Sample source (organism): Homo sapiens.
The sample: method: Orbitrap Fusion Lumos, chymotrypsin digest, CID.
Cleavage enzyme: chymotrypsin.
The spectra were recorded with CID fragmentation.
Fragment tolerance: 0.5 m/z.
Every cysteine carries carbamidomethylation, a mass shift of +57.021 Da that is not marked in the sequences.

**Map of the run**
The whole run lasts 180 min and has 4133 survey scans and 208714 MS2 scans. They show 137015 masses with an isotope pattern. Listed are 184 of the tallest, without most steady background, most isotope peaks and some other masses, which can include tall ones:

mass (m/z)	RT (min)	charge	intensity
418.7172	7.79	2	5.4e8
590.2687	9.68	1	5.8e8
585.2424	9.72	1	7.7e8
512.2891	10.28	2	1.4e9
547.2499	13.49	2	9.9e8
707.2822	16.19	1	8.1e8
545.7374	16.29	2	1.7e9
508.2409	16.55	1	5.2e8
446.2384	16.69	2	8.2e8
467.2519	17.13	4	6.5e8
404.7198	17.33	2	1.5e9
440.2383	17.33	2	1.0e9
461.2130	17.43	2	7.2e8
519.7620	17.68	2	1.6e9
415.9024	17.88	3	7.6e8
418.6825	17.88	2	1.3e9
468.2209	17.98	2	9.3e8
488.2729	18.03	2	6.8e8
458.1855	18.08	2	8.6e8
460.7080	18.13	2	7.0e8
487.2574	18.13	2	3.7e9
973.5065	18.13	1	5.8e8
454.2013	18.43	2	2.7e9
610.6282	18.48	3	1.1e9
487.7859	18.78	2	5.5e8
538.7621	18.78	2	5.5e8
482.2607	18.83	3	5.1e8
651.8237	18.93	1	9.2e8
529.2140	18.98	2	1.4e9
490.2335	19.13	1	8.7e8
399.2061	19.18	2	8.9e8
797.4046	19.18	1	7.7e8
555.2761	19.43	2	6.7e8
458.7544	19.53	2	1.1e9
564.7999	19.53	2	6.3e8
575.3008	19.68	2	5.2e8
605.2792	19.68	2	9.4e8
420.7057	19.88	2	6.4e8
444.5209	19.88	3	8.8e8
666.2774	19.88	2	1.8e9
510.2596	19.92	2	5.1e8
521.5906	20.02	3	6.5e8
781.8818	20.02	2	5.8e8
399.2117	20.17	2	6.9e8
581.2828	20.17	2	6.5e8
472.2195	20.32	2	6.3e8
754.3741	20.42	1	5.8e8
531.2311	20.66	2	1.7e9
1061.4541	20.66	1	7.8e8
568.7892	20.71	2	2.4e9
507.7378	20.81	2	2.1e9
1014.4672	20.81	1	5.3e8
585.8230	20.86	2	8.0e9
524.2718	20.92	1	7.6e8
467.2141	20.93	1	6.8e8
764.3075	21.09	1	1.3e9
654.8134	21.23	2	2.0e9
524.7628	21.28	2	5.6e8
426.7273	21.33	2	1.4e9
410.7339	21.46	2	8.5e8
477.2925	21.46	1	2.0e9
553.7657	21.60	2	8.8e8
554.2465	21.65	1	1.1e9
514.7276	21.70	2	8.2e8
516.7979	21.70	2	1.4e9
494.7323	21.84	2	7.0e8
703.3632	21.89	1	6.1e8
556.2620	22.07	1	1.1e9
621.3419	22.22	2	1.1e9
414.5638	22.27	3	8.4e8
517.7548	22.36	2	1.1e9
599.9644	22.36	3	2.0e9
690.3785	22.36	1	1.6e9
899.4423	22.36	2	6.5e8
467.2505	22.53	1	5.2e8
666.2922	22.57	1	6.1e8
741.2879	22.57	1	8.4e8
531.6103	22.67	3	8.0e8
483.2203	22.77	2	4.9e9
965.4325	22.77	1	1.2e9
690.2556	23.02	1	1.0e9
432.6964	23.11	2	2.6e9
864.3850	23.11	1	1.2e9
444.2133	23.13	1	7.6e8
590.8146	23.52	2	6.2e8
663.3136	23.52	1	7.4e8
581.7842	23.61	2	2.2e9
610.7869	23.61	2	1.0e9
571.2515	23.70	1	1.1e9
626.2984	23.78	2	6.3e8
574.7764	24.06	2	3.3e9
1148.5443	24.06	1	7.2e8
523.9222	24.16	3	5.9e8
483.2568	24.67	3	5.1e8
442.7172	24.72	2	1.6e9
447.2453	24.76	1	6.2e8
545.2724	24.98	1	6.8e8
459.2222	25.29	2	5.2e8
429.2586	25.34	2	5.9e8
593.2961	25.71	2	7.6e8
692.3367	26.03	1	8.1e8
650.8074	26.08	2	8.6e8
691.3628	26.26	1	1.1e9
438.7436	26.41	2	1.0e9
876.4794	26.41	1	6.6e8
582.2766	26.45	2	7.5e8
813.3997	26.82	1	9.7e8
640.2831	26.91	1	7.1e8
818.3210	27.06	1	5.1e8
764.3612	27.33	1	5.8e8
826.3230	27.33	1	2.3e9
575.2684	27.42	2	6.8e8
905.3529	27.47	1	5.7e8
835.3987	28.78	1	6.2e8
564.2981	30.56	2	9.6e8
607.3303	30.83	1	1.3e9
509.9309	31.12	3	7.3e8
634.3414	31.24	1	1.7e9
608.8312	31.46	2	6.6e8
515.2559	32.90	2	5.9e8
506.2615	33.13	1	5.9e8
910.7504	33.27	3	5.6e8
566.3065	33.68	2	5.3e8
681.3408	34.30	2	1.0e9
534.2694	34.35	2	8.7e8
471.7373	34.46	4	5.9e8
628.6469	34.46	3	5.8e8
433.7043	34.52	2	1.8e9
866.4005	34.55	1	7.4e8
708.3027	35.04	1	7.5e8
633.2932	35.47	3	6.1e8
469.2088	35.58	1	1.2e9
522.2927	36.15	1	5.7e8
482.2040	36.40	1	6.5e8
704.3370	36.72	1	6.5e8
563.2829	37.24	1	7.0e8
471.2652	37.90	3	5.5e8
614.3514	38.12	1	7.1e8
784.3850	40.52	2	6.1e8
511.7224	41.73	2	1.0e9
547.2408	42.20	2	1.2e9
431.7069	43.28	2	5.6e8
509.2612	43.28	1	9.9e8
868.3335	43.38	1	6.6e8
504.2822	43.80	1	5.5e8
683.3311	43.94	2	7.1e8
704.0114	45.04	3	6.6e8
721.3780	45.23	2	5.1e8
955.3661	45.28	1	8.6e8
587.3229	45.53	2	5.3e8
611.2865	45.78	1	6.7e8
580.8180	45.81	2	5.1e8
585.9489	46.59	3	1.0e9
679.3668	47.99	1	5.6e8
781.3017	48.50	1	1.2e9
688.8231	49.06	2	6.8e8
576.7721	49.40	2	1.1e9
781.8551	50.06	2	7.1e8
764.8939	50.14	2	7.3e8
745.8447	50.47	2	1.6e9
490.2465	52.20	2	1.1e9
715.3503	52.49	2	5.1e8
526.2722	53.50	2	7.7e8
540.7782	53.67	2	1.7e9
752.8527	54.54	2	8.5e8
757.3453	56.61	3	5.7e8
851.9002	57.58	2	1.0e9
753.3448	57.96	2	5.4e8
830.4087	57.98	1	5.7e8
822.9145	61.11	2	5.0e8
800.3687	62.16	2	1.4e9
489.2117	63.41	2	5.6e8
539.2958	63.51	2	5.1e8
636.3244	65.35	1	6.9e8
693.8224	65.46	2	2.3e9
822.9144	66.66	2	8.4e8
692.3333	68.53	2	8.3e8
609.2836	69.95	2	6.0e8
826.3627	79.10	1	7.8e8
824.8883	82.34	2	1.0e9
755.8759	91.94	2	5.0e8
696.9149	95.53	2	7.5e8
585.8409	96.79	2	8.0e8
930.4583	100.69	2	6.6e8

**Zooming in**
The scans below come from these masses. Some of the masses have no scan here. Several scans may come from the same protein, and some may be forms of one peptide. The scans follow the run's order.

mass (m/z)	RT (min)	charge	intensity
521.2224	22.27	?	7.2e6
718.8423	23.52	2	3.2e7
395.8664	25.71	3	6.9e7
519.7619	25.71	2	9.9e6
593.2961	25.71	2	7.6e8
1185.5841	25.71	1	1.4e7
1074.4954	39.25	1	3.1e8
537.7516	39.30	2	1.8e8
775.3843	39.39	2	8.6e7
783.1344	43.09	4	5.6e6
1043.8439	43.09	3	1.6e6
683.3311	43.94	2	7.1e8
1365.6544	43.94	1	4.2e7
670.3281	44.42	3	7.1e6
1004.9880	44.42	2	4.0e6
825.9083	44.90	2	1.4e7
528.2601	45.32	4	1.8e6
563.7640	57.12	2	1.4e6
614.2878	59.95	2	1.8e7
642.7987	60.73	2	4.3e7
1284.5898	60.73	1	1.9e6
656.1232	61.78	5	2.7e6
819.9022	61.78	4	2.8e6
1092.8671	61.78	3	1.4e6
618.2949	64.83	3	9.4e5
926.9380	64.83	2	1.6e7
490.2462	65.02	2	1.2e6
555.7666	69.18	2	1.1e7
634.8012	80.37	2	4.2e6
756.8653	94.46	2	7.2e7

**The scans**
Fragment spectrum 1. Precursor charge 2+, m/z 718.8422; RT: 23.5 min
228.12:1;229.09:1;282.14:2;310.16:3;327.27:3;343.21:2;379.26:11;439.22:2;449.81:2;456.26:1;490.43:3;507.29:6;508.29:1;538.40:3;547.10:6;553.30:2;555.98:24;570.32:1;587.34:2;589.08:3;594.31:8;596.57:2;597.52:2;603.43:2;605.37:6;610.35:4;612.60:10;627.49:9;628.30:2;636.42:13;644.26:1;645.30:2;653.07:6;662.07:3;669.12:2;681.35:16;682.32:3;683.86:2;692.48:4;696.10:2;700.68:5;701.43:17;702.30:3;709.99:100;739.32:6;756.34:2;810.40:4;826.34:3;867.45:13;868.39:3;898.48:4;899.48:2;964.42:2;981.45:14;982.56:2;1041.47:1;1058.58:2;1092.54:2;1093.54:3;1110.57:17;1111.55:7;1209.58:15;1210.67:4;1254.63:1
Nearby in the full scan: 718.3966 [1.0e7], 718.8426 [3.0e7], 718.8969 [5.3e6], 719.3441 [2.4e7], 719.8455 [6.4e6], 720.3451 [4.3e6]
Peak identities: 709.99 -> precursor-H2O^2, 555.98 -> y10^2, 1110.57 -> y10, 681.35 -> y6, 1209.58 -> y11, 981.45 -> y9, 636.42 -> b12^2, 867.45 -> y8, 379.26 -> y3, 627.49 -> b12-H2O^2 or b6, 594.31 -> y5, 1111.55 -> y10 isotope, 739.32 -> b7-NH3, 507.29 -> y4, 605.37 -> y11^2, 610.35 -> b6-NH3, 1210.67 -> y11 isotope, 810.40 -> y7, 310.16 -> b3-NH3, 868.39 -> y8 isotope, 1093.54 -> y10-NH3, 682.32 -> y6 isotope, 826.34 -> b8-NH3, 327.27 -> b3, 982.56 -> y9 isotope, 553.30 -> b5-NH3, 756.34 -> b7, 439.22 -> b4-NH3, 1092.54 -> y10-H2O, 570.32 -> b5, 456.26 -> b4, 508.29 -> y4 isotope, 228.12 -> b2
Peptide candidates:
  QVVENGESSQGRF | 0.99

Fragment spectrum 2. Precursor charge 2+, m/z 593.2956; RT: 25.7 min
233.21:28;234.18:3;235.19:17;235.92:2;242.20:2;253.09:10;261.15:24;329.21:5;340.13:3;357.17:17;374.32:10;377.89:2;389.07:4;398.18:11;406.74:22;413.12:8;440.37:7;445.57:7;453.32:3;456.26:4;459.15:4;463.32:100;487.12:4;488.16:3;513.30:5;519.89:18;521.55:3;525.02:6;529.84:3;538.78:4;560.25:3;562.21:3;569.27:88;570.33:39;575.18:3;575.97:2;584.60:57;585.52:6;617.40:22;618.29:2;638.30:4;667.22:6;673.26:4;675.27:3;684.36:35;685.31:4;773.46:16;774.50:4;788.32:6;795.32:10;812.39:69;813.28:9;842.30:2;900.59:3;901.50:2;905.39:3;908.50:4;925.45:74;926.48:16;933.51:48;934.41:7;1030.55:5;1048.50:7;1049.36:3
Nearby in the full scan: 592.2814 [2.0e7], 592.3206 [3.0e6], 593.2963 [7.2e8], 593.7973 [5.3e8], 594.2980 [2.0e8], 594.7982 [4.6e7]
Peak identities: 463.32 -> y7^2, 569.27 -> y4, 925.45 -> y7, 812.39 -> y6, 584.60 -> precursor-H2O^2, 933.51 -> b7, 570.33 -> y4 isotope, 684.36 -> y5, 233.21 -> a2, 261.15 -> b2, 406.74 -> y6^2, 617.40 -> b5, 519.89 -> y8^2, 235.19 -> y2-H2O, 926.48 -> y7 isotope, 773.46 -> b6, 374.32 -> b3, 253.09 -> y2, 795.32 -> y6-NH3, 813.28 -> y6 isotope, 413.12 -> y3, 934.41 -> b7 isotope, 667.22 -> y5-NH3, 1030.55 -> b8, 774.50 -> b6 isotope, 908.50 -> y7-NH3, 685.31 -> y5 isotope, 618.29 -> b5 isotope
Peptide candidates:
  FIIQDRCPH | 0.99

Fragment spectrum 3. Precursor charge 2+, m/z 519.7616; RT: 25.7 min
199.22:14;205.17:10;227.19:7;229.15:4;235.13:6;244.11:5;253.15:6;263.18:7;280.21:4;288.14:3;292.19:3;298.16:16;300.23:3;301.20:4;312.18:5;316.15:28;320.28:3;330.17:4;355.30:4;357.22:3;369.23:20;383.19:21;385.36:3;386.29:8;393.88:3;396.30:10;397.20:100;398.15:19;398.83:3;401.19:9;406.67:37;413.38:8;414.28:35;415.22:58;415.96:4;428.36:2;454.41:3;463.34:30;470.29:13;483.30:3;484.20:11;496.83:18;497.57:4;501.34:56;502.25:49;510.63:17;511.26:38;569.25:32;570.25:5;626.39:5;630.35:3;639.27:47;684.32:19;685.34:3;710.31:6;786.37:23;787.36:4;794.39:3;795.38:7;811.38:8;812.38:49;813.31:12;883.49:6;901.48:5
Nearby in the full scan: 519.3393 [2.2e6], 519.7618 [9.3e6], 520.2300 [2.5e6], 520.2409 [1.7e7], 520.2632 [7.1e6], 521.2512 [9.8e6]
Against scan 2, the neutral mass is about 147.07 Da lighter. The two peak together, so the shorter may have broken off the longer in the ion source. The peaks in common include scan 2's y2, y4, y5, y6, y6^2 and y7^2. Moved by the same mass: scan 2's b3 to 227.19 (b2 here), b5 to 470.29 (b4 here), b6 to 626.39 (b5 here), b7 to 786.37 (b6 here), b8 to 883.49 (b7 here).
Peak identities: 812.38 -> y6, 406.67 -> y6^2, 569.25 -> y4, 463.34 -> y7^2, 786.37 -> b6, 684.32 -> y5, 510.63 -> precursor-H2O^2, 199.22 -> a2, 470.29 -> b4, 813.31 -> y6 isotope, 795.38 -> y6-NH3, 227.19 -> b2, 253.15 -> y2, 235.13 -> y2-H2O, 883.49 -> b7, 626.39 -> b5, 570.25 -> y4 isotope, 787.36 -> b6 isotope, 355.30 -> b3, 685.34 -> y5 isotope, 794.39 -> y6-H2O
Peptide candidates:
  IIQDRCPH | 0.99

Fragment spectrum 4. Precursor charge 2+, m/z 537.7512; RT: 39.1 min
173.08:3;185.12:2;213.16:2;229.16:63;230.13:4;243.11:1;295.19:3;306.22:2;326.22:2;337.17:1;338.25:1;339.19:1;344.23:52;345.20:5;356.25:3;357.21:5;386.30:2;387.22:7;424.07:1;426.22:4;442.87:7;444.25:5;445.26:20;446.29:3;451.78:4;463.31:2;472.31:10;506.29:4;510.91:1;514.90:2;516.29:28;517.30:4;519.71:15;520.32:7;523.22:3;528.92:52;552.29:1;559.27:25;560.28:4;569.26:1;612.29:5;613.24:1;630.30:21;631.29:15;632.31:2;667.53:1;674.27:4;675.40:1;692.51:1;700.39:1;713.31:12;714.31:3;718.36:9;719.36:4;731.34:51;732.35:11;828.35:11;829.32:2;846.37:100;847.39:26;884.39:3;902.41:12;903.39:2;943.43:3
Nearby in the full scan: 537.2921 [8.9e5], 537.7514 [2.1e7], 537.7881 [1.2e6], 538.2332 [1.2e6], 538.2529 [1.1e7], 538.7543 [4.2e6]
Peak identities: 846.37 -> b9, 229.16 -> y2, 344.23 -> y3, 528.92 -> precursor-H2O^2, 731.34 -> b8, 516.29 -> y5, 847.39 -> b9 isotope, 559.27 -> b6, 630.30 -> b7, 445.26 -> y4, 631.29 -> y6, 902.41 -> y9, 713.31 -> b8-H2O, 828.35 -> b9-H2O, 732.35 -> b8 isotope, 718.36 -> y7, 444.25 -> b5, 612.29 -> b7-H2O, 357.21 -> b4, 517.30 -> y5 isotope, 719.36 -> y7 isotope, 426.22 -> b5-H2O, 560.28 -> b6 isotope, 943.43 -> b10, 884.39 -> y9-H2O, 173.08 -> b2, 446.29 -> y4 isotope, 632.31 -> y6 isotope, 903.39 -> y9 isotope
Peptide candidates:
  ATPSSN[+0.9840]ATDPL | 0.99

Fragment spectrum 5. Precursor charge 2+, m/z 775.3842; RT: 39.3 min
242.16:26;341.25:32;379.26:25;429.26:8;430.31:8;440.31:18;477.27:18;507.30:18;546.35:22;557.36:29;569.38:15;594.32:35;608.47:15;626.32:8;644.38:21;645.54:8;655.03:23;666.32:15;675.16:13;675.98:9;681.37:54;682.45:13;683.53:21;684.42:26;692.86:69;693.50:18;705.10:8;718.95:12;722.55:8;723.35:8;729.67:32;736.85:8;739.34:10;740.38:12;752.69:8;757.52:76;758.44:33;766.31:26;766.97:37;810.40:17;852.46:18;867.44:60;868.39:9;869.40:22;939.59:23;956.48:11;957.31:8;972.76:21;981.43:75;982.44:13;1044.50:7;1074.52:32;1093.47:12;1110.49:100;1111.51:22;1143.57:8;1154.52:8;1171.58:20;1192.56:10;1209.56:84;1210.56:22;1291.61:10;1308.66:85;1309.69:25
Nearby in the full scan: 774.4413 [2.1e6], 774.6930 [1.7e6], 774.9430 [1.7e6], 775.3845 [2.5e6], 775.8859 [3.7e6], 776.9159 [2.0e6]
Relative to scan 1, this peptide measures about 113.08 Da heavier. Recurring here: that scan's y4, y5, y6, y7, y8, y9, y10 and y11. Moved by the same mass: scan 1's b2 to 341.25 (b3 here), b3 to 440.31 (b4 here), b4 to 569.38 (b5 here), b5 to 683.53 (b6 here), b7 to 869.40 (b8 here).
Peak identities: 1110.49 -> y10, 1308.66 -> y12, 1209.56 -> y11, 981.43 -> y9, 692.86 -> b13^2, 867.44 -> y8, 681.37 -> y6, 594.32 -> y5, 341.25 -> b3, 766.31 -> precursor-H2O^2, 242.16 -> b2, 379.26 -> y3, 1309.69 -> y12 isotope, 655.03 -> y12^2, 869.40 -> b8, 1111.51 -> y10 isotope, 683.53 -> b6, 1171.58 -> b11, 852.46 -> b8-NH3, 440.31 -> b4, 507.30 -> y4, 810.40 -> y7, 666.32 -> b6-NH3, 569.38 -> b5, 982.44 -> y9 isotope, 682.45 -> y6 isotope, 718.95 -> y13^2, 740.38 -> b7, 1093.47 -> y10-NH3, 956.48 -> b9, 1291.61 -> y12-NH3, 1192.56 -> y11-NH3, 868.39 -> y8 isotope, 723.35 -> b7-NH3, 1154.52 -> b11-NH3, 957.31 -> b9 isotope, 722.55 -> b7-H2O, 1143.57 -> a11
Peptide candidates:
  IQVVENGESSQGRF | 0.99

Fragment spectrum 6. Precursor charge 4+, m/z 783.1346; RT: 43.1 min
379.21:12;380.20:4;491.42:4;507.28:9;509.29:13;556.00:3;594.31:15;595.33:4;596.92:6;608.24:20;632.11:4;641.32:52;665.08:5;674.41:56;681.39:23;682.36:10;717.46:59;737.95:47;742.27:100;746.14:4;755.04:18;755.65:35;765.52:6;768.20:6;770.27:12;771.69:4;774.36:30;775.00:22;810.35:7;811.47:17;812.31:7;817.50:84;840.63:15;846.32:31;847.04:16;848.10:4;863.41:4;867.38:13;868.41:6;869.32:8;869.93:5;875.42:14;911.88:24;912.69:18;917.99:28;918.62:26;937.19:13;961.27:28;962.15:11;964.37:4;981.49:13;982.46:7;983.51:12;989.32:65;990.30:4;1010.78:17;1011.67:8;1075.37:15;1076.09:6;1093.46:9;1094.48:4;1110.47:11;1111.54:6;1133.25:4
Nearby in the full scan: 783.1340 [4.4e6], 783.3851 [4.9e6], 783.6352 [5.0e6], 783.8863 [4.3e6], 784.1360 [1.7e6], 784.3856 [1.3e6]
Compared with scan 5, this peptide measures about 1579.76 Da heavier. Recurring here: scan 5's y3, y4, y5, y6, y7, y8, y9 and y10.
Peak identities: 717.46 -> b18^3, 674.41 -> b17^3, 641.32 -> b16^3, 846.32 -> b22^3, 774.36 -> b20^3, 917.99 -> b24^3 or y17-H2O^2, 961.27 -> b16^2, 911.88 -> b15^2 or b24-H2O^3, 681.39 -> y6, 608.24 -> b15^3 or b5-H2O, 1010.78 -> b17^2, 594.31 -> y5, 1075.37 -> b18^2, 875.42 -> b23^3, 981.49 -> y9, 867.38 -> y8, 379.21 -> y3, 1110.47 -> y10, 682.36 -> y6 isotope, 1093.46 -> y10-NH3 or a9, 507.28 -> y4, 810.35 -> y7, 982.46 -> y9 isotope, 868.41 -> y8 isotope, 1111.54 -> y10 isotope, 491.42 -> y9^2, 595.33 -> y5 isotope, 380.20 -> y3 isotope, 964.37 -> y9-NH3
Peptide candidates:
  IIQDRCPHTRDSTIQVVENGESSQGRF | 0.99

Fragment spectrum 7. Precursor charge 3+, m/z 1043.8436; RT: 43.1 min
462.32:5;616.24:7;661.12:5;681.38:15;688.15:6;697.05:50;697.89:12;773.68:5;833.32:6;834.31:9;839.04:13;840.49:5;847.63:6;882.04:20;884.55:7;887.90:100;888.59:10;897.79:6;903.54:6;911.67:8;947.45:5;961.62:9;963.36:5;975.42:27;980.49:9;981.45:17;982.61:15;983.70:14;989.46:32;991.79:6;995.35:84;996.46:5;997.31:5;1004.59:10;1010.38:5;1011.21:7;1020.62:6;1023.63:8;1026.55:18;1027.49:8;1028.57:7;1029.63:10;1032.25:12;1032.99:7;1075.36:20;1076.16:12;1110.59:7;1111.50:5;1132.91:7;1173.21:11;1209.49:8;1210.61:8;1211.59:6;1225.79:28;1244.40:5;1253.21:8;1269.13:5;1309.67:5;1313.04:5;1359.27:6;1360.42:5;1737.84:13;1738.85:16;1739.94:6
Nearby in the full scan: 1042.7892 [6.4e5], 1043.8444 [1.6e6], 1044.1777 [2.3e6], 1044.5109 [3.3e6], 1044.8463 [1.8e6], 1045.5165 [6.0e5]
The same neutral mass as scan 6, at another charge and at about the same time. Shared peaks include scan 6's b18^2, y6, y9 and y10.
Peak identities: 887.90 -> y23^3, 697.05 -> b11^2, 1075.36 -> b18^2, 981.45 -> y9, 1738.85 -> y16 isotope, 681.38 -> y6, 1737.84 -> y16, 911.67 -> b15^2, 1209.49 -> y11, 1110.59 -> y10, 1020.62 -> b8, 847.63 -> b14^2, 1111.50 -> y10 isotope, 963.36 -> y9-H2O
Peptide candidates:
  IIQDRCPHTRDSTIQVVENGESSQGRF | 0.90

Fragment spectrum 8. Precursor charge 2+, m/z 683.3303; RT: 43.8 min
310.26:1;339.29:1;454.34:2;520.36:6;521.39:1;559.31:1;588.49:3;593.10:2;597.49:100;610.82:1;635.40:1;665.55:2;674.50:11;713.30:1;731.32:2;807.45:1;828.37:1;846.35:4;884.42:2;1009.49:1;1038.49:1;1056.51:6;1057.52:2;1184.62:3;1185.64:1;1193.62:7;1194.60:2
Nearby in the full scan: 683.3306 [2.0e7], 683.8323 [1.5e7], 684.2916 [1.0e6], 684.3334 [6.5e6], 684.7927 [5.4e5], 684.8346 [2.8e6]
Against scan 4, this peptide measures about 291.16 Da heavier. Shared peaks include scan 4's b6, b8 and b9. Moved by the same mass: that scan's y2 to 520.36 (y4 here), y3 to 635.40 (y5 here), y9 to 1193.62 (y11 here).
Peak identities: 597.49 -> y11^2, 674.50 -> precursor-H2O^2, 1193.62 -> y11, 520.36 -> y4, 1056.51 -> b11, 846.35 -> b9, 588.49 -> y11-H2O^2, 1184.62 -> b12, 1194.60 -> y11 isotope, 1057.52 -> b11 isotope, 731.32 -> b8, 635.40 -> y5, 1038.49 -> b11-H2O, 828.37 -> b9-H2O, 559.31 -> b6, 713.30 -> b8-H2O, 1185.64 -> b12 isotope, 521.39 -> y4 isotope
Peptide candidates:
  ATPSSN[+0.9840]ATDPLKY | 0.98

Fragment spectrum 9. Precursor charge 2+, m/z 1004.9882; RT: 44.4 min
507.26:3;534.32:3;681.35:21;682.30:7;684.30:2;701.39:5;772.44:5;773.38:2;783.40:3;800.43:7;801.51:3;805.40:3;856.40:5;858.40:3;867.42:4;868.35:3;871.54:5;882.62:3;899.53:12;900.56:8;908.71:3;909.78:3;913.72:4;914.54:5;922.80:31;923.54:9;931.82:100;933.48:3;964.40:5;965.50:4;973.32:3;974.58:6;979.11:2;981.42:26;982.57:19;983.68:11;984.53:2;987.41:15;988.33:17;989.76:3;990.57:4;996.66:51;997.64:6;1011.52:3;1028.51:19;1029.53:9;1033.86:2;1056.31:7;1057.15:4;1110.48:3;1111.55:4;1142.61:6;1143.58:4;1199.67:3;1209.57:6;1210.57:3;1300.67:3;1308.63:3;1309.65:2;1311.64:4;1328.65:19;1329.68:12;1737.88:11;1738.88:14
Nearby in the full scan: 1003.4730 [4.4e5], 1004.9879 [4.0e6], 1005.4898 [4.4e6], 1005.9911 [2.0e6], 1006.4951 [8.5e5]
Compared with scan 5, this peptide measures about 459.21 Da heavier. The peaks in common include that scan's y4, y6, y8, y9, y10, y11 and y12. Moved by the same mass: that scan's b2 to 701.39 (b6 here), b3 to 800.43 (b7 here), b4 to 899.53 (b8 here), b5 to 1028.51 (b9 here), b6 to 1142.61 (b10 here).
Peak identities: 922.80 -> b17^2, 981.42 -> y9, 681.35 -> y6, 1328.65 -> b12, 1028.51 -> b9, 982.57 -> y9 isotope, 1738.88 -> y16 isotope, 899.53 -> b8, 1329.68 -> b12 isotope, 1737.88 -> y16, 1029.53 -> b9 isotope, 900.56 -> b8 isotope, 682.30 -> y6 isotope, 800.43 -> b7, 1209.57 -> y11, 1142.61 -> b10, 701.39 -> b6, 772.44 -> a7, 964.40 -> y9-NH3, 871.54 -> a8, 867.42 -> y8, 1143.58 -> b10 isotope, 1311.64 -> b12-NH3, 1210.57 -> y11 isotope, 882.62 -> b8-NH3, 1308.63 -> y12, 507.26 -> y4, 801.51 -> b7 isotope, 1110.48 -> y10, 1300.67 -> a12, 1011.52 -> b9-NH3, 868.35 -> y8 isotope, 783.40 -> b7-NH3, 1199.67 -> b11, 684.30 -> b6-NH3, 1309.65 -> y12 isotope
Peptide candidates:
  RDSTIQVVENGESSQGRF | 0.99

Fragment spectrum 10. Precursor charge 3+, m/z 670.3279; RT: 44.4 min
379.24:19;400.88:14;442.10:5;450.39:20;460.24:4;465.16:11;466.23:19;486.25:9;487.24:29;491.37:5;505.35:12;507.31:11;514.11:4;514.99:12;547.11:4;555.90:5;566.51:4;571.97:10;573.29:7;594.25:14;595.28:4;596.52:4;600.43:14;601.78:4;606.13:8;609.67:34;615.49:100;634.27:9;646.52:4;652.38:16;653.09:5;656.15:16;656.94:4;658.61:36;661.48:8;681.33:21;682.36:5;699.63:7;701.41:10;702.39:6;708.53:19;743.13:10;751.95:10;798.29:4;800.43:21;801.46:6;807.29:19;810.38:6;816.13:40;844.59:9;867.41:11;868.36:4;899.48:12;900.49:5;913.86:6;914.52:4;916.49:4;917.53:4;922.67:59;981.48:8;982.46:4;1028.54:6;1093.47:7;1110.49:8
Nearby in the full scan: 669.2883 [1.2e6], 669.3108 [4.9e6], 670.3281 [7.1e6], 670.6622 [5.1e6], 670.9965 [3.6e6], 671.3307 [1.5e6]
Same neutral mass as scan 9, in a different charge state and at about the same time. The peaks in common include scan 9's b8, b9, b17^2, y4, y6, y8, y9 and y10.
Peak identities: 615.49 -> b17^3, 922.67 -> b17^2, 816.13 -> b15^2, 800.43 -> b7, 681.33 -> y6, 450.39 -> b8^2, 379.24 -> y3, 708.53 -> b13^2, 400.88 -> b7^2, 600.43 -> b11^2, 594.25 -> y5, 899.48 -> b8, 514.99 -> b9^2, 507.31 -> y4, 867.41 -> y8, 751.95 -> b14^2, 571.97 -> b10^2, 701.41 -> b6, 844.59 -> b16^2, 981.48 -> y9, 1110.49 -> y10, 1093.47 -> y10-NH3, 573.29 -> b5, 1028.54 -> b9, 801.46 -> b7 isotope, 810.38 -> y7, 682.36 -> y6 isotope, 491.37 -> y9^2, 555.90 -> y10^2, 900.49 -> b8 isotope, 868.36 -> y8 isotope, 595.28 -> y5 isotope, 982.46 -> y9 isotope, 460.24 -> b4
Peptide candidates:
  RDSTIQVVENGESSQGRF | 0.99

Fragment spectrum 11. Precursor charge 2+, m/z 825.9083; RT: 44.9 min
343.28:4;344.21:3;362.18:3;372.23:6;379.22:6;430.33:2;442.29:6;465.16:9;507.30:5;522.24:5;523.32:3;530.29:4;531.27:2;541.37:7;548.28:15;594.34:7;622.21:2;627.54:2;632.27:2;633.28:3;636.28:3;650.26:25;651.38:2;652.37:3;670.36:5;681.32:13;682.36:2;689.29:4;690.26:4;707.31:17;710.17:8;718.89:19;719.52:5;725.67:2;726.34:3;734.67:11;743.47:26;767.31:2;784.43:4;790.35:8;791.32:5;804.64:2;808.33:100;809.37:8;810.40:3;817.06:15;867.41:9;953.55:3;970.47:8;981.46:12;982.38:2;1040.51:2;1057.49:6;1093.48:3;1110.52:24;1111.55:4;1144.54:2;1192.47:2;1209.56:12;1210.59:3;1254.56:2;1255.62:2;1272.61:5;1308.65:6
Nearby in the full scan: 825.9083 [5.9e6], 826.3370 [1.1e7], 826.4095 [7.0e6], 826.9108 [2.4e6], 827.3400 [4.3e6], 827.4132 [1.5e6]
Compared with scan 5, this peptide measures about 101.05 Da heavier. The peaks in common include scan 5's y5, y6, y8, y9, y10, y11, y12 and y13^2. Moved by the same mass: scan 5's b2 to 343.28 (b3 here), b3 to 442.29 (b4 here), b4 to 541.37 (b5 here), b5 to 670.36 (b6 here), b6 to 784.43 (b7 here).
Peak identities: 743.47 -> b14^2, 1110.52 -> y10, 718.89 -> y13^2, 817.06 -> precursor-H2O^2, 681.32 -> y6, 981.46 -> y9, 1209.56 -> y11, 867.41 -> y8, 970.47 -> b9, 594.34 -> y5, 541.37 -> b5, 379.22 -> y3, 1057.49 -> b10, 442.29 -> b4, 1308.65 -> y12, 1272.61 -> b12, 670.36 -> b6, 507.30 -> y4, 343.28 -> b3, 1111.55 -> y10 isotope, 784.43 -> b7, 1210.59 -> y11 isotope, 953.55 -> b9-NH3, 362.18 -> y3-NH3, 1093.48 -> y10-NH3, 652.37 -> b6-H2O, 1192.47 -> y11-NH3, 982.38 -> y9 isotope, 767.31 -> b7-NH3, 682.36 -> y6 isotope, 1040.51 -> b10-NH3, 1254.56 -> b12-H2O, 1144.54 -> b11
Peptide candidates:
  TIQVVENGESSQGRF | 0.99

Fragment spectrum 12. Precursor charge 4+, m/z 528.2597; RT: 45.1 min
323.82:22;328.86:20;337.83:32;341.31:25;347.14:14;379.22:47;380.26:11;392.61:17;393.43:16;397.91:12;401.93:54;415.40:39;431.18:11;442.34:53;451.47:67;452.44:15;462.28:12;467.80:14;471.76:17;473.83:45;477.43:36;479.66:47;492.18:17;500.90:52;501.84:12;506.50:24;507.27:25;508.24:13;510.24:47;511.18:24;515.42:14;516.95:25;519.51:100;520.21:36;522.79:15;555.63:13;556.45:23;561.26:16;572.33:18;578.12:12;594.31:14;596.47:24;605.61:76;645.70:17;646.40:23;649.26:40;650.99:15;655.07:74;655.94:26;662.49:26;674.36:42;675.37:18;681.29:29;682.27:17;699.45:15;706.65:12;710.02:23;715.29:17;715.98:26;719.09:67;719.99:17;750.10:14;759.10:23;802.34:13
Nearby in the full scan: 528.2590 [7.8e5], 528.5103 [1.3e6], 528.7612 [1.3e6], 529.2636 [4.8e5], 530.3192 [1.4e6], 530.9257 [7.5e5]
Relative to scan 10, the neutral mass is about 101.05 Da heavier. Shared peaks include that scan's y3, y4, y5 and y6. Moved by the same mass, divided by the ion's charge: that scan's b4 to 561.26 (b5 here), b5 to 674.36 (b6 here), b7^2 to 451.47 (b8^2 here), b8^2 to 500.90 (b9^2 here), b11^2 to 650.99 (b12^2 here).
Peak identities: 605.61 -> y11^2, 655.07 -> y12^2, 719.09 -> y13^2, 451.47 -> b8^2, 401.93 -> b7^2, 500.90 -> b9^2, 379.22 -> y3, 674.36 -> b6, 649.26 -> b18^3, 337.83 -> b6^2, 681.29 -> y6, 507.27 -> y4, 759.10 -> b14^2, 675.37 -> b6 isotope, 715.29 -> b13^2, 682.27 -> y6 isotope, 561.26 -> b5, 650.99 -> b12^2, 594.31 -> y5, 802.34 -> b7 or b15^2, 380.26 -> y3 isotope
Peptide candidates:
  TRDSTIQVVENGESSQGRF | 0.99

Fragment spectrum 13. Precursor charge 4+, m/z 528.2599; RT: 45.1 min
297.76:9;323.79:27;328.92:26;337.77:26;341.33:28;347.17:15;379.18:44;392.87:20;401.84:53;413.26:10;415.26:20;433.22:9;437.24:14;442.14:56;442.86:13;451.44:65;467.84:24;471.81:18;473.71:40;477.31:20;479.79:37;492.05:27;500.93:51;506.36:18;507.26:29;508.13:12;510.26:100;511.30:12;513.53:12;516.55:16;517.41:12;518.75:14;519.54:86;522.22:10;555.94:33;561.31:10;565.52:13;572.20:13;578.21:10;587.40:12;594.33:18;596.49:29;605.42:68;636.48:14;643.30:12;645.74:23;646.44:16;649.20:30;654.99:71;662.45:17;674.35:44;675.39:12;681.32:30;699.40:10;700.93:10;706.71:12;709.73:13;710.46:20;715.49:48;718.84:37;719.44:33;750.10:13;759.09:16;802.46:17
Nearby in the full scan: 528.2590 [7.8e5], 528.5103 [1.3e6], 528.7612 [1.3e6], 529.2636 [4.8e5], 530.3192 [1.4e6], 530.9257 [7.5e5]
Same precursor as scan 12 and at about the same time. The peaks in common include scan 12's b14^2, y3, y4, y5, y6, y11^2, y12^2 and y13^2.
Peak identities: 654.99 -> y12^2, 605.42 -> y11^2, 451.44 -> b8^2, 401.84 -> b7^2, 500.93 -> b9^2, 715.49 -> b13^2, 674.35 -> b6, 379.18 -> y3, 718.84 -> y13^2, 555.94 -> y10^2, 681.32 -> y6, 507.26 -> y4, 594.33 -> y5, 802.46 -> b7 or b15^2, 759.09 -> b14^2, 565.52 -> b10^2, 675.39 -> b6 isotope, 508.13 -> y4 isotope, 561.31 -> b5
Peptide candidates:
  TRDSTIQVVENGESSQGRF | 0.99

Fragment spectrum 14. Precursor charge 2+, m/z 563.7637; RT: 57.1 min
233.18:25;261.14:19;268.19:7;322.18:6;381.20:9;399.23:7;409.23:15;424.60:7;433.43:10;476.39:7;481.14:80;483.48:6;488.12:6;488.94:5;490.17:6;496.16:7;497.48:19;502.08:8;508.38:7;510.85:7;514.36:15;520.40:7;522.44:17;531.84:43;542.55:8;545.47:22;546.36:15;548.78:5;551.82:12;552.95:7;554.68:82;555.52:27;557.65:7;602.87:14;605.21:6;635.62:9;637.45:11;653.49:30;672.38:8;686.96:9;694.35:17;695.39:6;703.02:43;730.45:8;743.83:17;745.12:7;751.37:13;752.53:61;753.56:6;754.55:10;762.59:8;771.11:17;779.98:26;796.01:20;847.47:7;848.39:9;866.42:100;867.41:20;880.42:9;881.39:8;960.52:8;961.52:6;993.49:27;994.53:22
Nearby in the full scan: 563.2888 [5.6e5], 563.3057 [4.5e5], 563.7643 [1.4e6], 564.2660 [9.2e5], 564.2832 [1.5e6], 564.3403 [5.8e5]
Peak identities: 866.42 -> y8, 554.68 -> precursor-H2O^2, 233.18 -> a2, 867.41 -> y8 isotope, 261.14 -> b2, 694.35 -> y6, 522.44 -> y4, 409.23 -> y3, 751.37 -> y7, 637.45 -> y5, 848.39 -> y8-H2O, 490.17 -> b5, 605.21 -> b6, 322.18 -> y2, 695.39 -> y6 isotope
Peptide candidates:
  M[+15.9949]LDGGDLSRF | 0.99

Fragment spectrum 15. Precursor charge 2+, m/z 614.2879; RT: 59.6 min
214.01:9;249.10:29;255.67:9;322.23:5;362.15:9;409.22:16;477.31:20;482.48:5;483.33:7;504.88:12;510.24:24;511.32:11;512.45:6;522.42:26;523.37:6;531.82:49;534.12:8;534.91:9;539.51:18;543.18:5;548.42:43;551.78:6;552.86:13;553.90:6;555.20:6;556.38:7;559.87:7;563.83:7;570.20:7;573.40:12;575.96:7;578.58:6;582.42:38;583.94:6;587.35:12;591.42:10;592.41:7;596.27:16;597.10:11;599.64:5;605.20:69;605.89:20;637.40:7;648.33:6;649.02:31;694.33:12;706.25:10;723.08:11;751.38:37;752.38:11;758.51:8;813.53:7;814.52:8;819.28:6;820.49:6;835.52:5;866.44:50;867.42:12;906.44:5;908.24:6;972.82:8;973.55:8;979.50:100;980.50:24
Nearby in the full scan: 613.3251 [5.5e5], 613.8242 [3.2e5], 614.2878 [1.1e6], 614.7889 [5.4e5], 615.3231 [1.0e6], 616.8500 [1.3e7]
Relative to scan 14, the neutral mass is about 101.05 Da heavier. Recurring here: scan 14's y2, y3, y4, y5, y6, y7 and y8. Shifted by that mass: scan 14's b2 to 362.15 (b3 here), b6 to 706.25 (b7 here).
Peak identities: 979.50 -> y9, 605.20 -> precursor-H2O^2, 866.44 -> y8, 531.82 -> b10^2, 751.38 -> y7, 249.10 -> b2, 522.42 -> y4, 980.50 -> y9 isotope, 477.31 -> b4, 409.22 -> y3, 867.42 -> y8 isotope, 694.33 -> y6, 752.38 -> y7 isotope, 706.25 -> b7, 362.15 -> b3, 534.12 -> b5, 637.40 -> y5, 563.83 -> y10^2, 819.28 -> b8, 523.37 -> y4 isotope, 322.23 -> y2, 906.44 -> b9
Peptide candidates:
  TM[+15.9949]LDGGDLSRF | 0.99

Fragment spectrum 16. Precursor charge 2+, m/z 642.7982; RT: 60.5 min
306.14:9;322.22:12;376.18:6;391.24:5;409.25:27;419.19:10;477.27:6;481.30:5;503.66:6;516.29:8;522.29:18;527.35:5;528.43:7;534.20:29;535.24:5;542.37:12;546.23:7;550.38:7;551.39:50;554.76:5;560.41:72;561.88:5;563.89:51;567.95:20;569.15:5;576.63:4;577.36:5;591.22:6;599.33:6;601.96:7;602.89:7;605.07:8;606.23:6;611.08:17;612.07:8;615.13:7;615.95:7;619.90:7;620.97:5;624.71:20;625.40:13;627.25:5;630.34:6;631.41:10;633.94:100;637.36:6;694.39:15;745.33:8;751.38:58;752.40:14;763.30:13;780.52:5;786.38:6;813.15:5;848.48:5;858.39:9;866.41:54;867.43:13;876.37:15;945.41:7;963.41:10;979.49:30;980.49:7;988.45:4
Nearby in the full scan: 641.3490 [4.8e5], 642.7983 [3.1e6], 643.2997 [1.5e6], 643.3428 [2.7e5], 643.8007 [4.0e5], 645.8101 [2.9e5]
Against scan 15, this peptide measures about 57.02 Da heavier. Shared peaks include scan 15's y3, y4, y5, y6, y7, y8, y9 and y10^2. Moved by the same mass: scan 15's b2 to 306.14 (b3 here), b3 to 419.19 (b4 here), b4 to 534.20 (b5 here), b5 to 591.22 (b6 here), b7 to 763.30 (b8 here).
Peak identities: 633.94 -> precursor-H2O^2, 560.41 -> b11^2, 751.38 -> y7, 866.41 -> y8, 563.89 -> y10^2, 979.49 -> y9, 534.20 -> b5, 409.25 -> y3, 522.29 -> y4, 694.39 -> y6, 876.37 -> b9, 752.40 -> y7 isotope, 867.43 -> y8 isotope, 763.30 -> b8, 322.22 -> y2, 419.19 -> b4, 963.41 -> b10, 858.39 -> b9-H2O, 306.14 -> b3, 516.29 -> b5-H2O, 745.33 -> b8-H2O, 980.49 -> y9 isotope, 945.41 -> b10-H2O, 591.22 -> b6, 637.36 -> y5, 376.18 -> y7^2, 630.34 -> b7-H2O, 535.24 -> b5 isotope
Peptide candidates:
  GTM[+15.9949]LDGGDLSRF | 0.99

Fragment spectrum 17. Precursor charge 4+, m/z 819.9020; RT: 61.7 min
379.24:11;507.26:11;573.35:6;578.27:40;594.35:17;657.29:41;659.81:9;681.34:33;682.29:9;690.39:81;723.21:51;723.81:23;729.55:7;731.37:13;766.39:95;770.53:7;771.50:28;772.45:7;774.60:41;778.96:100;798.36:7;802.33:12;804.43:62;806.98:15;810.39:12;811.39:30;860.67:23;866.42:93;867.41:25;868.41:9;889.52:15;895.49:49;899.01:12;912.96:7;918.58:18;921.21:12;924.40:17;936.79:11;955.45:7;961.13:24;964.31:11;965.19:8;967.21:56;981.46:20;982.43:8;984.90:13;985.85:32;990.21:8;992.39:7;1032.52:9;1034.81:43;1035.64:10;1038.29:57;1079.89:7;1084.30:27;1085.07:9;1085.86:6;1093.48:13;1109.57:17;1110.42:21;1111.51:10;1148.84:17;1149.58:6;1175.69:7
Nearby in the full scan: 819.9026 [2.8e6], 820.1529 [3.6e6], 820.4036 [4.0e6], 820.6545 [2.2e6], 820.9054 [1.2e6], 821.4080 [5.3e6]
Relative to scan 6, this peptide measures about 147.07 Da heavier. The peaks in common include that scan's y3, y4, y5, y6, y7, y9 and y10. Moved by the same mass, divided by the ion's charge: scan 6's b16^2 to 1034.81 (b17^2 here), b16^3 to 690.39 (b17^3 here), b17^2 to 1084.30 (b18^2 here), b17^3 to 723.21 (b18^3 here), b18^2 to 1148.84 (b19^2 here).
Peak identities: 766.39 -> b19^3 or y14-H2O^2, 866.42 -> b22^3, 690.39 -> b17^3, 804.43 -> b20^3, 967.21 -> b25^3, 723.21 -> b18^3, 895.49 -> b23^3, 1034.81 -> b17^2, 657.29 -> b16^3, 681.34 -> y6, 985.85 -> b26^3, 1084.30 -> b18^2, 1110.42 -> y10, 981.46 -> y9, 594.35 -> y5, 924.40 -> b24^3, 1148.84 -> b19^2, 1093.48 -> y10-NH3, 984.90 -> b16^2, 810.39 -> y7, 921.21 -> b15^2, 379.24 -> y3, 507.26 -> y4, 1111.51 -> y10 isotope, 682.29 -> y6 isotope, 982.43 -> y9 isotope, 770.53 -> b12^2, 1149.58 -> b9-H2O
Peptide candidates:
  FIIQDRCPHTRDSTIQVVENGESSQGRF | 0.99

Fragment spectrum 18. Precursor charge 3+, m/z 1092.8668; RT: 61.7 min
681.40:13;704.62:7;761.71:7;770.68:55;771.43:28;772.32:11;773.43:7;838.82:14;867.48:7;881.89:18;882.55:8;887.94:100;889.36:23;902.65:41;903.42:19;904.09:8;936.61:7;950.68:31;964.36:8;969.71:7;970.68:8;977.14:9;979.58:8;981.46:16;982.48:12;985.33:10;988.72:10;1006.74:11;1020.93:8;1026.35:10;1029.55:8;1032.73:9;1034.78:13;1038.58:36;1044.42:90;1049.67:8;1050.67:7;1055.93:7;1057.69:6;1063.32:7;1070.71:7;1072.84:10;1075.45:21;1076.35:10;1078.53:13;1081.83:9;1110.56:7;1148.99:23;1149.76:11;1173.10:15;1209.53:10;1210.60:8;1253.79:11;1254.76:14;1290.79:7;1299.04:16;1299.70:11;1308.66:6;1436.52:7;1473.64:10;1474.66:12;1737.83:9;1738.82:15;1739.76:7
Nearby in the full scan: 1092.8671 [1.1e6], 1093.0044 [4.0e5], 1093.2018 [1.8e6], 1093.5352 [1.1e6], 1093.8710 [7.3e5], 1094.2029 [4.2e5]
The same neutral mass as scan 17, at another charge and at about the same time. Recurring here: scan 17's b12^2, b16^2, b17^2, b19^2, y6, y9 and y10.
Peak identities: 770.68 -> b12^2, 1148.99 -> b19^2, 1299.04 -> b22^2, 981.46 -> y9, 681.40 -> y6, 1034.78 -> b17^2, 982.48 -> y9 isotope, 985.33 -> b16^2, 1209.53 -> y11, 1737.83 -> y16, 964.36 -> y9-NH3, 1210.60 -> y11 isotope, 867.48 -> y8, 1055.93 -> y19^2, 1436.52 -> y13, 1110.56 -> y10, 1308.66 -> y12
Peptide candidates:
  FIIQDRCPHTRDSTIQVVENGESSQGRF | 0.90

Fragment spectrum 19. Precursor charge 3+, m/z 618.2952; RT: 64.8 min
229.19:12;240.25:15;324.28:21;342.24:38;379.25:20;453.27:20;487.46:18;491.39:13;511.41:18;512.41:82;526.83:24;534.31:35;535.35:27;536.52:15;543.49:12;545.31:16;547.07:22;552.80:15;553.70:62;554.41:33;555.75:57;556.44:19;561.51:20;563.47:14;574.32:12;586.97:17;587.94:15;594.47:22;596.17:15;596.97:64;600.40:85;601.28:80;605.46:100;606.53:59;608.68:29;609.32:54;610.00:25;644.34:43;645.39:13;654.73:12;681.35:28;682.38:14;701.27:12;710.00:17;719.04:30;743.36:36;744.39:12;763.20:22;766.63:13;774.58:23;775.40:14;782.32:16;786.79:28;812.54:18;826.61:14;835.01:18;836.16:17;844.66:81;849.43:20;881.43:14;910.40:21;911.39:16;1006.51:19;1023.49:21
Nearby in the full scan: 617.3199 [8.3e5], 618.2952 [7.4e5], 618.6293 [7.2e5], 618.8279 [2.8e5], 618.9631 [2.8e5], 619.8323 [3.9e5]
Against scan 9, the neutral mass is about 156.10 Da lighter. Shared peaks include that scan's y6. Moved by the same mass, divided by the ion's charge: scan 9's b6 to 545.31 (b5 here), b7 to 644.34 (b6 here), b8 to 743.36 (b7 here), b17^2 to 844.66 (b16^2 here).
Peak identities: 605.46 -> y11^2, 844.66 -> b16^2, 555.75 -> y10^2, 644.34 -> b6, 743.36 -> b7, 719.04 -> y13^2, 681.35 -> y6, 594.47 -> y5, 379.25 -> y3, 586.97 -> b11^2, 545.31 -> b5, 682.38 -> y6 isotope, 766.63 -> b15^2 or y14-H2O^2, 645.39 -> b6 isotope, 491.39 -> y9^2, 654.73 -> y12^2, 744.39 -> b7 isotope
Peptide candidates:
  DSTIQVVENGESSQGRF | 0.99

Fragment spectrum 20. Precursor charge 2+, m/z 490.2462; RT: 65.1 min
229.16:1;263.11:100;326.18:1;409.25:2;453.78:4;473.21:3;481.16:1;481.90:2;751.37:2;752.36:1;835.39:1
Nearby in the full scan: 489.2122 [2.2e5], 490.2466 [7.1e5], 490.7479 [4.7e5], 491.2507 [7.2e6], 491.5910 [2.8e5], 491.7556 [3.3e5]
Peak identities: 409.25 -> y3, 229.16 -> b2
Peptide candidates:
  LDGGDLSRF | 0.60

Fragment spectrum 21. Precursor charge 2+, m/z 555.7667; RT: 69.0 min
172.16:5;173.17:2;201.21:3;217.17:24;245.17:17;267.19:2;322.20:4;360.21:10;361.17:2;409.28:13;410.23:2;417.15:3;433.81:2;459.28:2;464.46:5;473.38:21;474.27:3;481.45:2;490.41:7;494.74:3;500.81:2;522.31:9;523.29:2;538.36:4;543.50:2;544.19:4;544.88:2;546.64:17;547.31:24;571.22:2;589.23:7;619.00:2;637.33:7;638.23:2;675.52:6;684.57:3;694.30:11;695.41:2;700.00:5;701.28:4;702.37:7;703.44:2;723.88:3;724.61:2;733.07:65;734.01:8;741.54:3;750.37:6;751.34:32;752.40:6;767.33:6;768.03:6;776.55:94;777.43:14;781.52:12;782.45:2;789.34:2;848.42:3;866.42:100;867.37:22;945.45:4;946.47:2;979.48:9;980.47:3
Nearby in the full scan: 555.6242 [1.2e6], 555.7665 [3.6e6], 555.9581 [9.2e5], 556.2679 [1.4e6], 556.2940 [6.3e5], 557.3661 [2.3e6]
Compared with scan 14, this peptide measures about 15.99 Da lighter. Shared peaks include scan 14's y2, y3, y4, y5, y6, y7 and y8. Shifted by that mass: scan 14's b2 to 245.17, b6 to 589.23.
Peak identities: 866.42 -> y8, 751.34 -> y7, 217.17 -> a2, 867.37 -> y8 isotope, 473.38 -> b9^2, 245.17 -> b2, 546.64 -> precursor-H2O^2, 409.28 -> y3, 694.30 -> y6, 360.21 -> b3, 522.31 -> y4, 979.48 -> y9, 702.37 -> b7, 589.23 -> b6, 637.33 -> y5, 490.41 -> y9^2, 752.40 -> y7 isotope, 945.45 -> b9, 322.20 -> y2, 417.15 -> b4, 848.42 -> y8-H2O, 980.47 -> y9 isotope, 571.22 -> b6-H2O, 695.41 -> y6 isotope, 789.34 -> b8, 523.29 -> y4 isotope, 703.44 -> b7 isotope, 361.17 -> b3 isotope, 410.23 -> y3 isotope, 638.23 -> y5 isotope, 946.47 -> b9 isotope
Peptide candidates:
  MLDGGDLSRF | 0.99

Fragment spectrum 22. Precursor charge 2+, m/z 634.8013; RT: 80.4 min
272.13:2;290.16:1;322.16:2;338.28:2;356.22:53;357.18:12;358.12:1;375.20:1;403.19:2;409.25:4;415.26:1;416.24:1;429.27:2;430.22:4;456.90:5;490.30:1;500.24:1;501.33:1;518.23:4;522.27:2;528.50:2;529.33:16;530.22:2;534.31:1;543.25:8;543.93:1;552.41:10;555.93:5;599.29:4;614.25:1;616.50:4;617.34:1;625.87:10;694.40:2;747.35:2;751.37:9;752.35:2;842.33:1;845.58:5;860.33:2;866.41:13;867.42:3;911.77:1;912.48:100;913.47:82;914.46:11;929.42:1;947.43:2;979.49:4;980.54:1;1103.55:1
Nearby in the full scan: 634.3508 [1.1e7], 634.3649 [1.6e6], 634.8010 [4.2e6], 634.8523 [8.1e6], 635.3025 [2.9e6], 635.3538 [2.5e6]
Against scan 16, this peptide measures about 15.99 Da lighter. The peaks in common include scan 16's y2, y3, y4, y7, y8 and y9. Shifted by that mass, divided by the ion's charge: that scan's b5 to 518.23, b9 to 860.33, b10 to 947.43, b11^2 to 552.41, y10^2 to 555.93.
Peak identities: 866.41 -> y8, 552.41 -> b11^2, 625.87 -> precursor-H2O^2, 751.37 -> y7, 543.25 -> b11-H2O^2, 555.93 -> y10^2, 979.49 -> y9, 518.23 -> b5, 409.25 -> y3, 867.42 -> y8 isotope, 860.33 -> b9, 272.13 -> b3-H2O, 522.27 -> y4, 752.35 -> y7 isotope, 322.16 -> y2, 947.43 -> b10, 1103.55 -> b11, 980.54 -> y9 isotope
Peptide candidates:
  GTMLDGGDLSRF | 0.99

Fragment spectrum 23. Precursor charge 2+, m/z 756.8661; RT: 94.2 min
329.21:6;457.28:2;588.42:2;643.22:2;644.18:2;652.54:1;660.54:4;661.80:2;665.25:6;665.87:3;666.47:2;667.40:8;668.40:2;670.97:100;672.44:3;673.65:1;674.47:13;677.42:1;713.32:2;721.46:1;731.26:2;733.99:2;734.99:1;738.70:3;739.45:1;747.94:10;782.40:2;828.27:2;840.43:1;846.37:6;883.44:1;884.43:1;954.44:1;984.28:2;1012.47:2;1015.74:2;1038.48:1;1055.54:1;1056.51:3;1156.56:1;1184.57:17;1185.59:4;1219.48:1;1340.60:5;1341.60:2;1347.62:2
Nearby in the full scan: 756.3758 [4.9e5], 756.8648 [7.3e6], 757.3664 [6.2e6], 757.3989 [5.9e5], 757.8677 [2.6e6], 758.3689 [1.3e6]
Against scan 8, the neutral mass is about 147.07 Da heavier. The peaks in common include that scan's b9, b11 and b12. Moved by the same mass, divided by the ion's charge: scan 8's y4 to 667.40 (y5 here), y5 to 782.40 (y6 here), y11 to 1340.60 (y12 here), y11^2 to 670.97 (y12^2 here).
Peak identities: 670.97 -> y12^2, 1184.57 -> b12, 674.47 -> b13^2, 747.94 -> precursor-H2O^2, 667.40 -> y5, 846.37 -> b9, 1340.60 -> y12, 1185.59 -> b12 isotope, 1056.51 -> b11, 782.40 -> y6, 713.32 -> b8-H2O, 828.27 -> b9-H2O, 661.80 -> y12-H2O^2, 457.28 -> y3, 1347.62 -> b13, 668.40 -> y5 isotope, 1341.60 -> y12 isotope
Peptide candidates:
  ATPSSN[+0.9840]ATDPLKYF | 0.95

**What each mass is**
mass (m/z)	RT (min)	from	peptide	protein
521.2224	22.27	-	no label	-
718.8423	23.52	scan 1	QVVENGESSQGRF	UMOD
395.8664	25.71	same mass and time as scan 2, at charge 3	FIIQDRCPH	UMOD
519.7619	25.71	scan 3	IIQDRCPH	UMOD
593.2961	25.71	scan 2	FIIQDRCPH	UMOD
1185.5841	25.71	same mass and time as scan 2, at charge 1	FIIQDRCPH	UMOD
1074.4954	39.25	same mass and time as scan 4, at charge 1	ATPSSN[+0.9840]ATDPL	UMOD
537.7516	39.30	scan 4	ATPSSN[+0.9840]ATDPL	UMOD
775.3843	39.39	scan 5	IQVVENGESSQGRF	UMOD
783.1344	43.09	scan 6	IIQDRCPHTRDSTIQVVENGESSQGRF	UMOD
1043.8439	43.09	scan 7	IIQDRCPHTRDSTIQVVENGESSQGRF	UMOD
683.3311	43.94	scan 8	ATPSSN[+0.9840]ATDPLKY	UMOD
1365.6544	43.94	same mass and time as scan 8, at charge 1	ATPSSN[+0.9840]ATDPLKY	UMOD
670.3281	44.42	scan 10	RDSTIQVVENGESSQGRF	UMOD
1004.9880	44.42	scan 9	RDSTIQVVENGESSQGRF	UMOD
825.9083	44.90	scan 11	TIQVVENGESSQGRF	UMOD
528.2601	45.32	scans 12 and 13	TRDSTIQVVENGESSQGRF	UMOD
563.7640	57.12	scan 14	M[+15.9949]LDGGDLSRF	UMOD
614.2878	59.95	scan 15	TM[+15.9949]LDGGDLSRF	UMOD
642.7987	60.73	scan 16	GTM[+15.9949]LDGGDLSRF	UMOD
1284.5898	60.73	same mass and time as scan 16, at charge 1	GTM[+15.9949]LDGGDLSRF	UMOD
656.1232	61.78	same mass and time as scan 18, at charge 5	FIIQDRCPHTRDSTIQVVENGESSQGRF	UMOD
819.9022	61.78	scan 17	FIIQDRCPHTRDSTIQVVENGESSQGRF	UMOD
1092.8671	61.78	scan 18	FIIQDRCPHTRDSTIQVVENGESSQGRF	UMOD
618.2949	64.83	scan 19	DSTIQVVENGESSQGRF	UMOD
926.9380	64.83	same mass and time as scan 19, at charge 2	DSTIQVVENGESSQGRF	UMOD
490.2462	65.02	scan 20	LDGGDLSRF (uncertain)	UMOD, if the peptide is right
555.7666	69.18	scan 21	MLDGGDLSRF	UMOD
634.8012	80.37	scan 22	GTMLDGGDLSRF	UMOD
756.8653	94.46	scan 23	ATPSSN[+0.9840]ATDPLKYF	UMOD

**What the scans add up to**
- Scans 1, 2, 3, 4, 5, 6, 7, 8, 9, 10, 11, 12, 13, 14, 15, 16, 17, 18, 19, 21, 22 and 23: 16 peptides of Uromodulin (UMOD, P07911). These scans cover residues 488-499 and 508-548 of its 640 residues. Scan 20 may belong here too.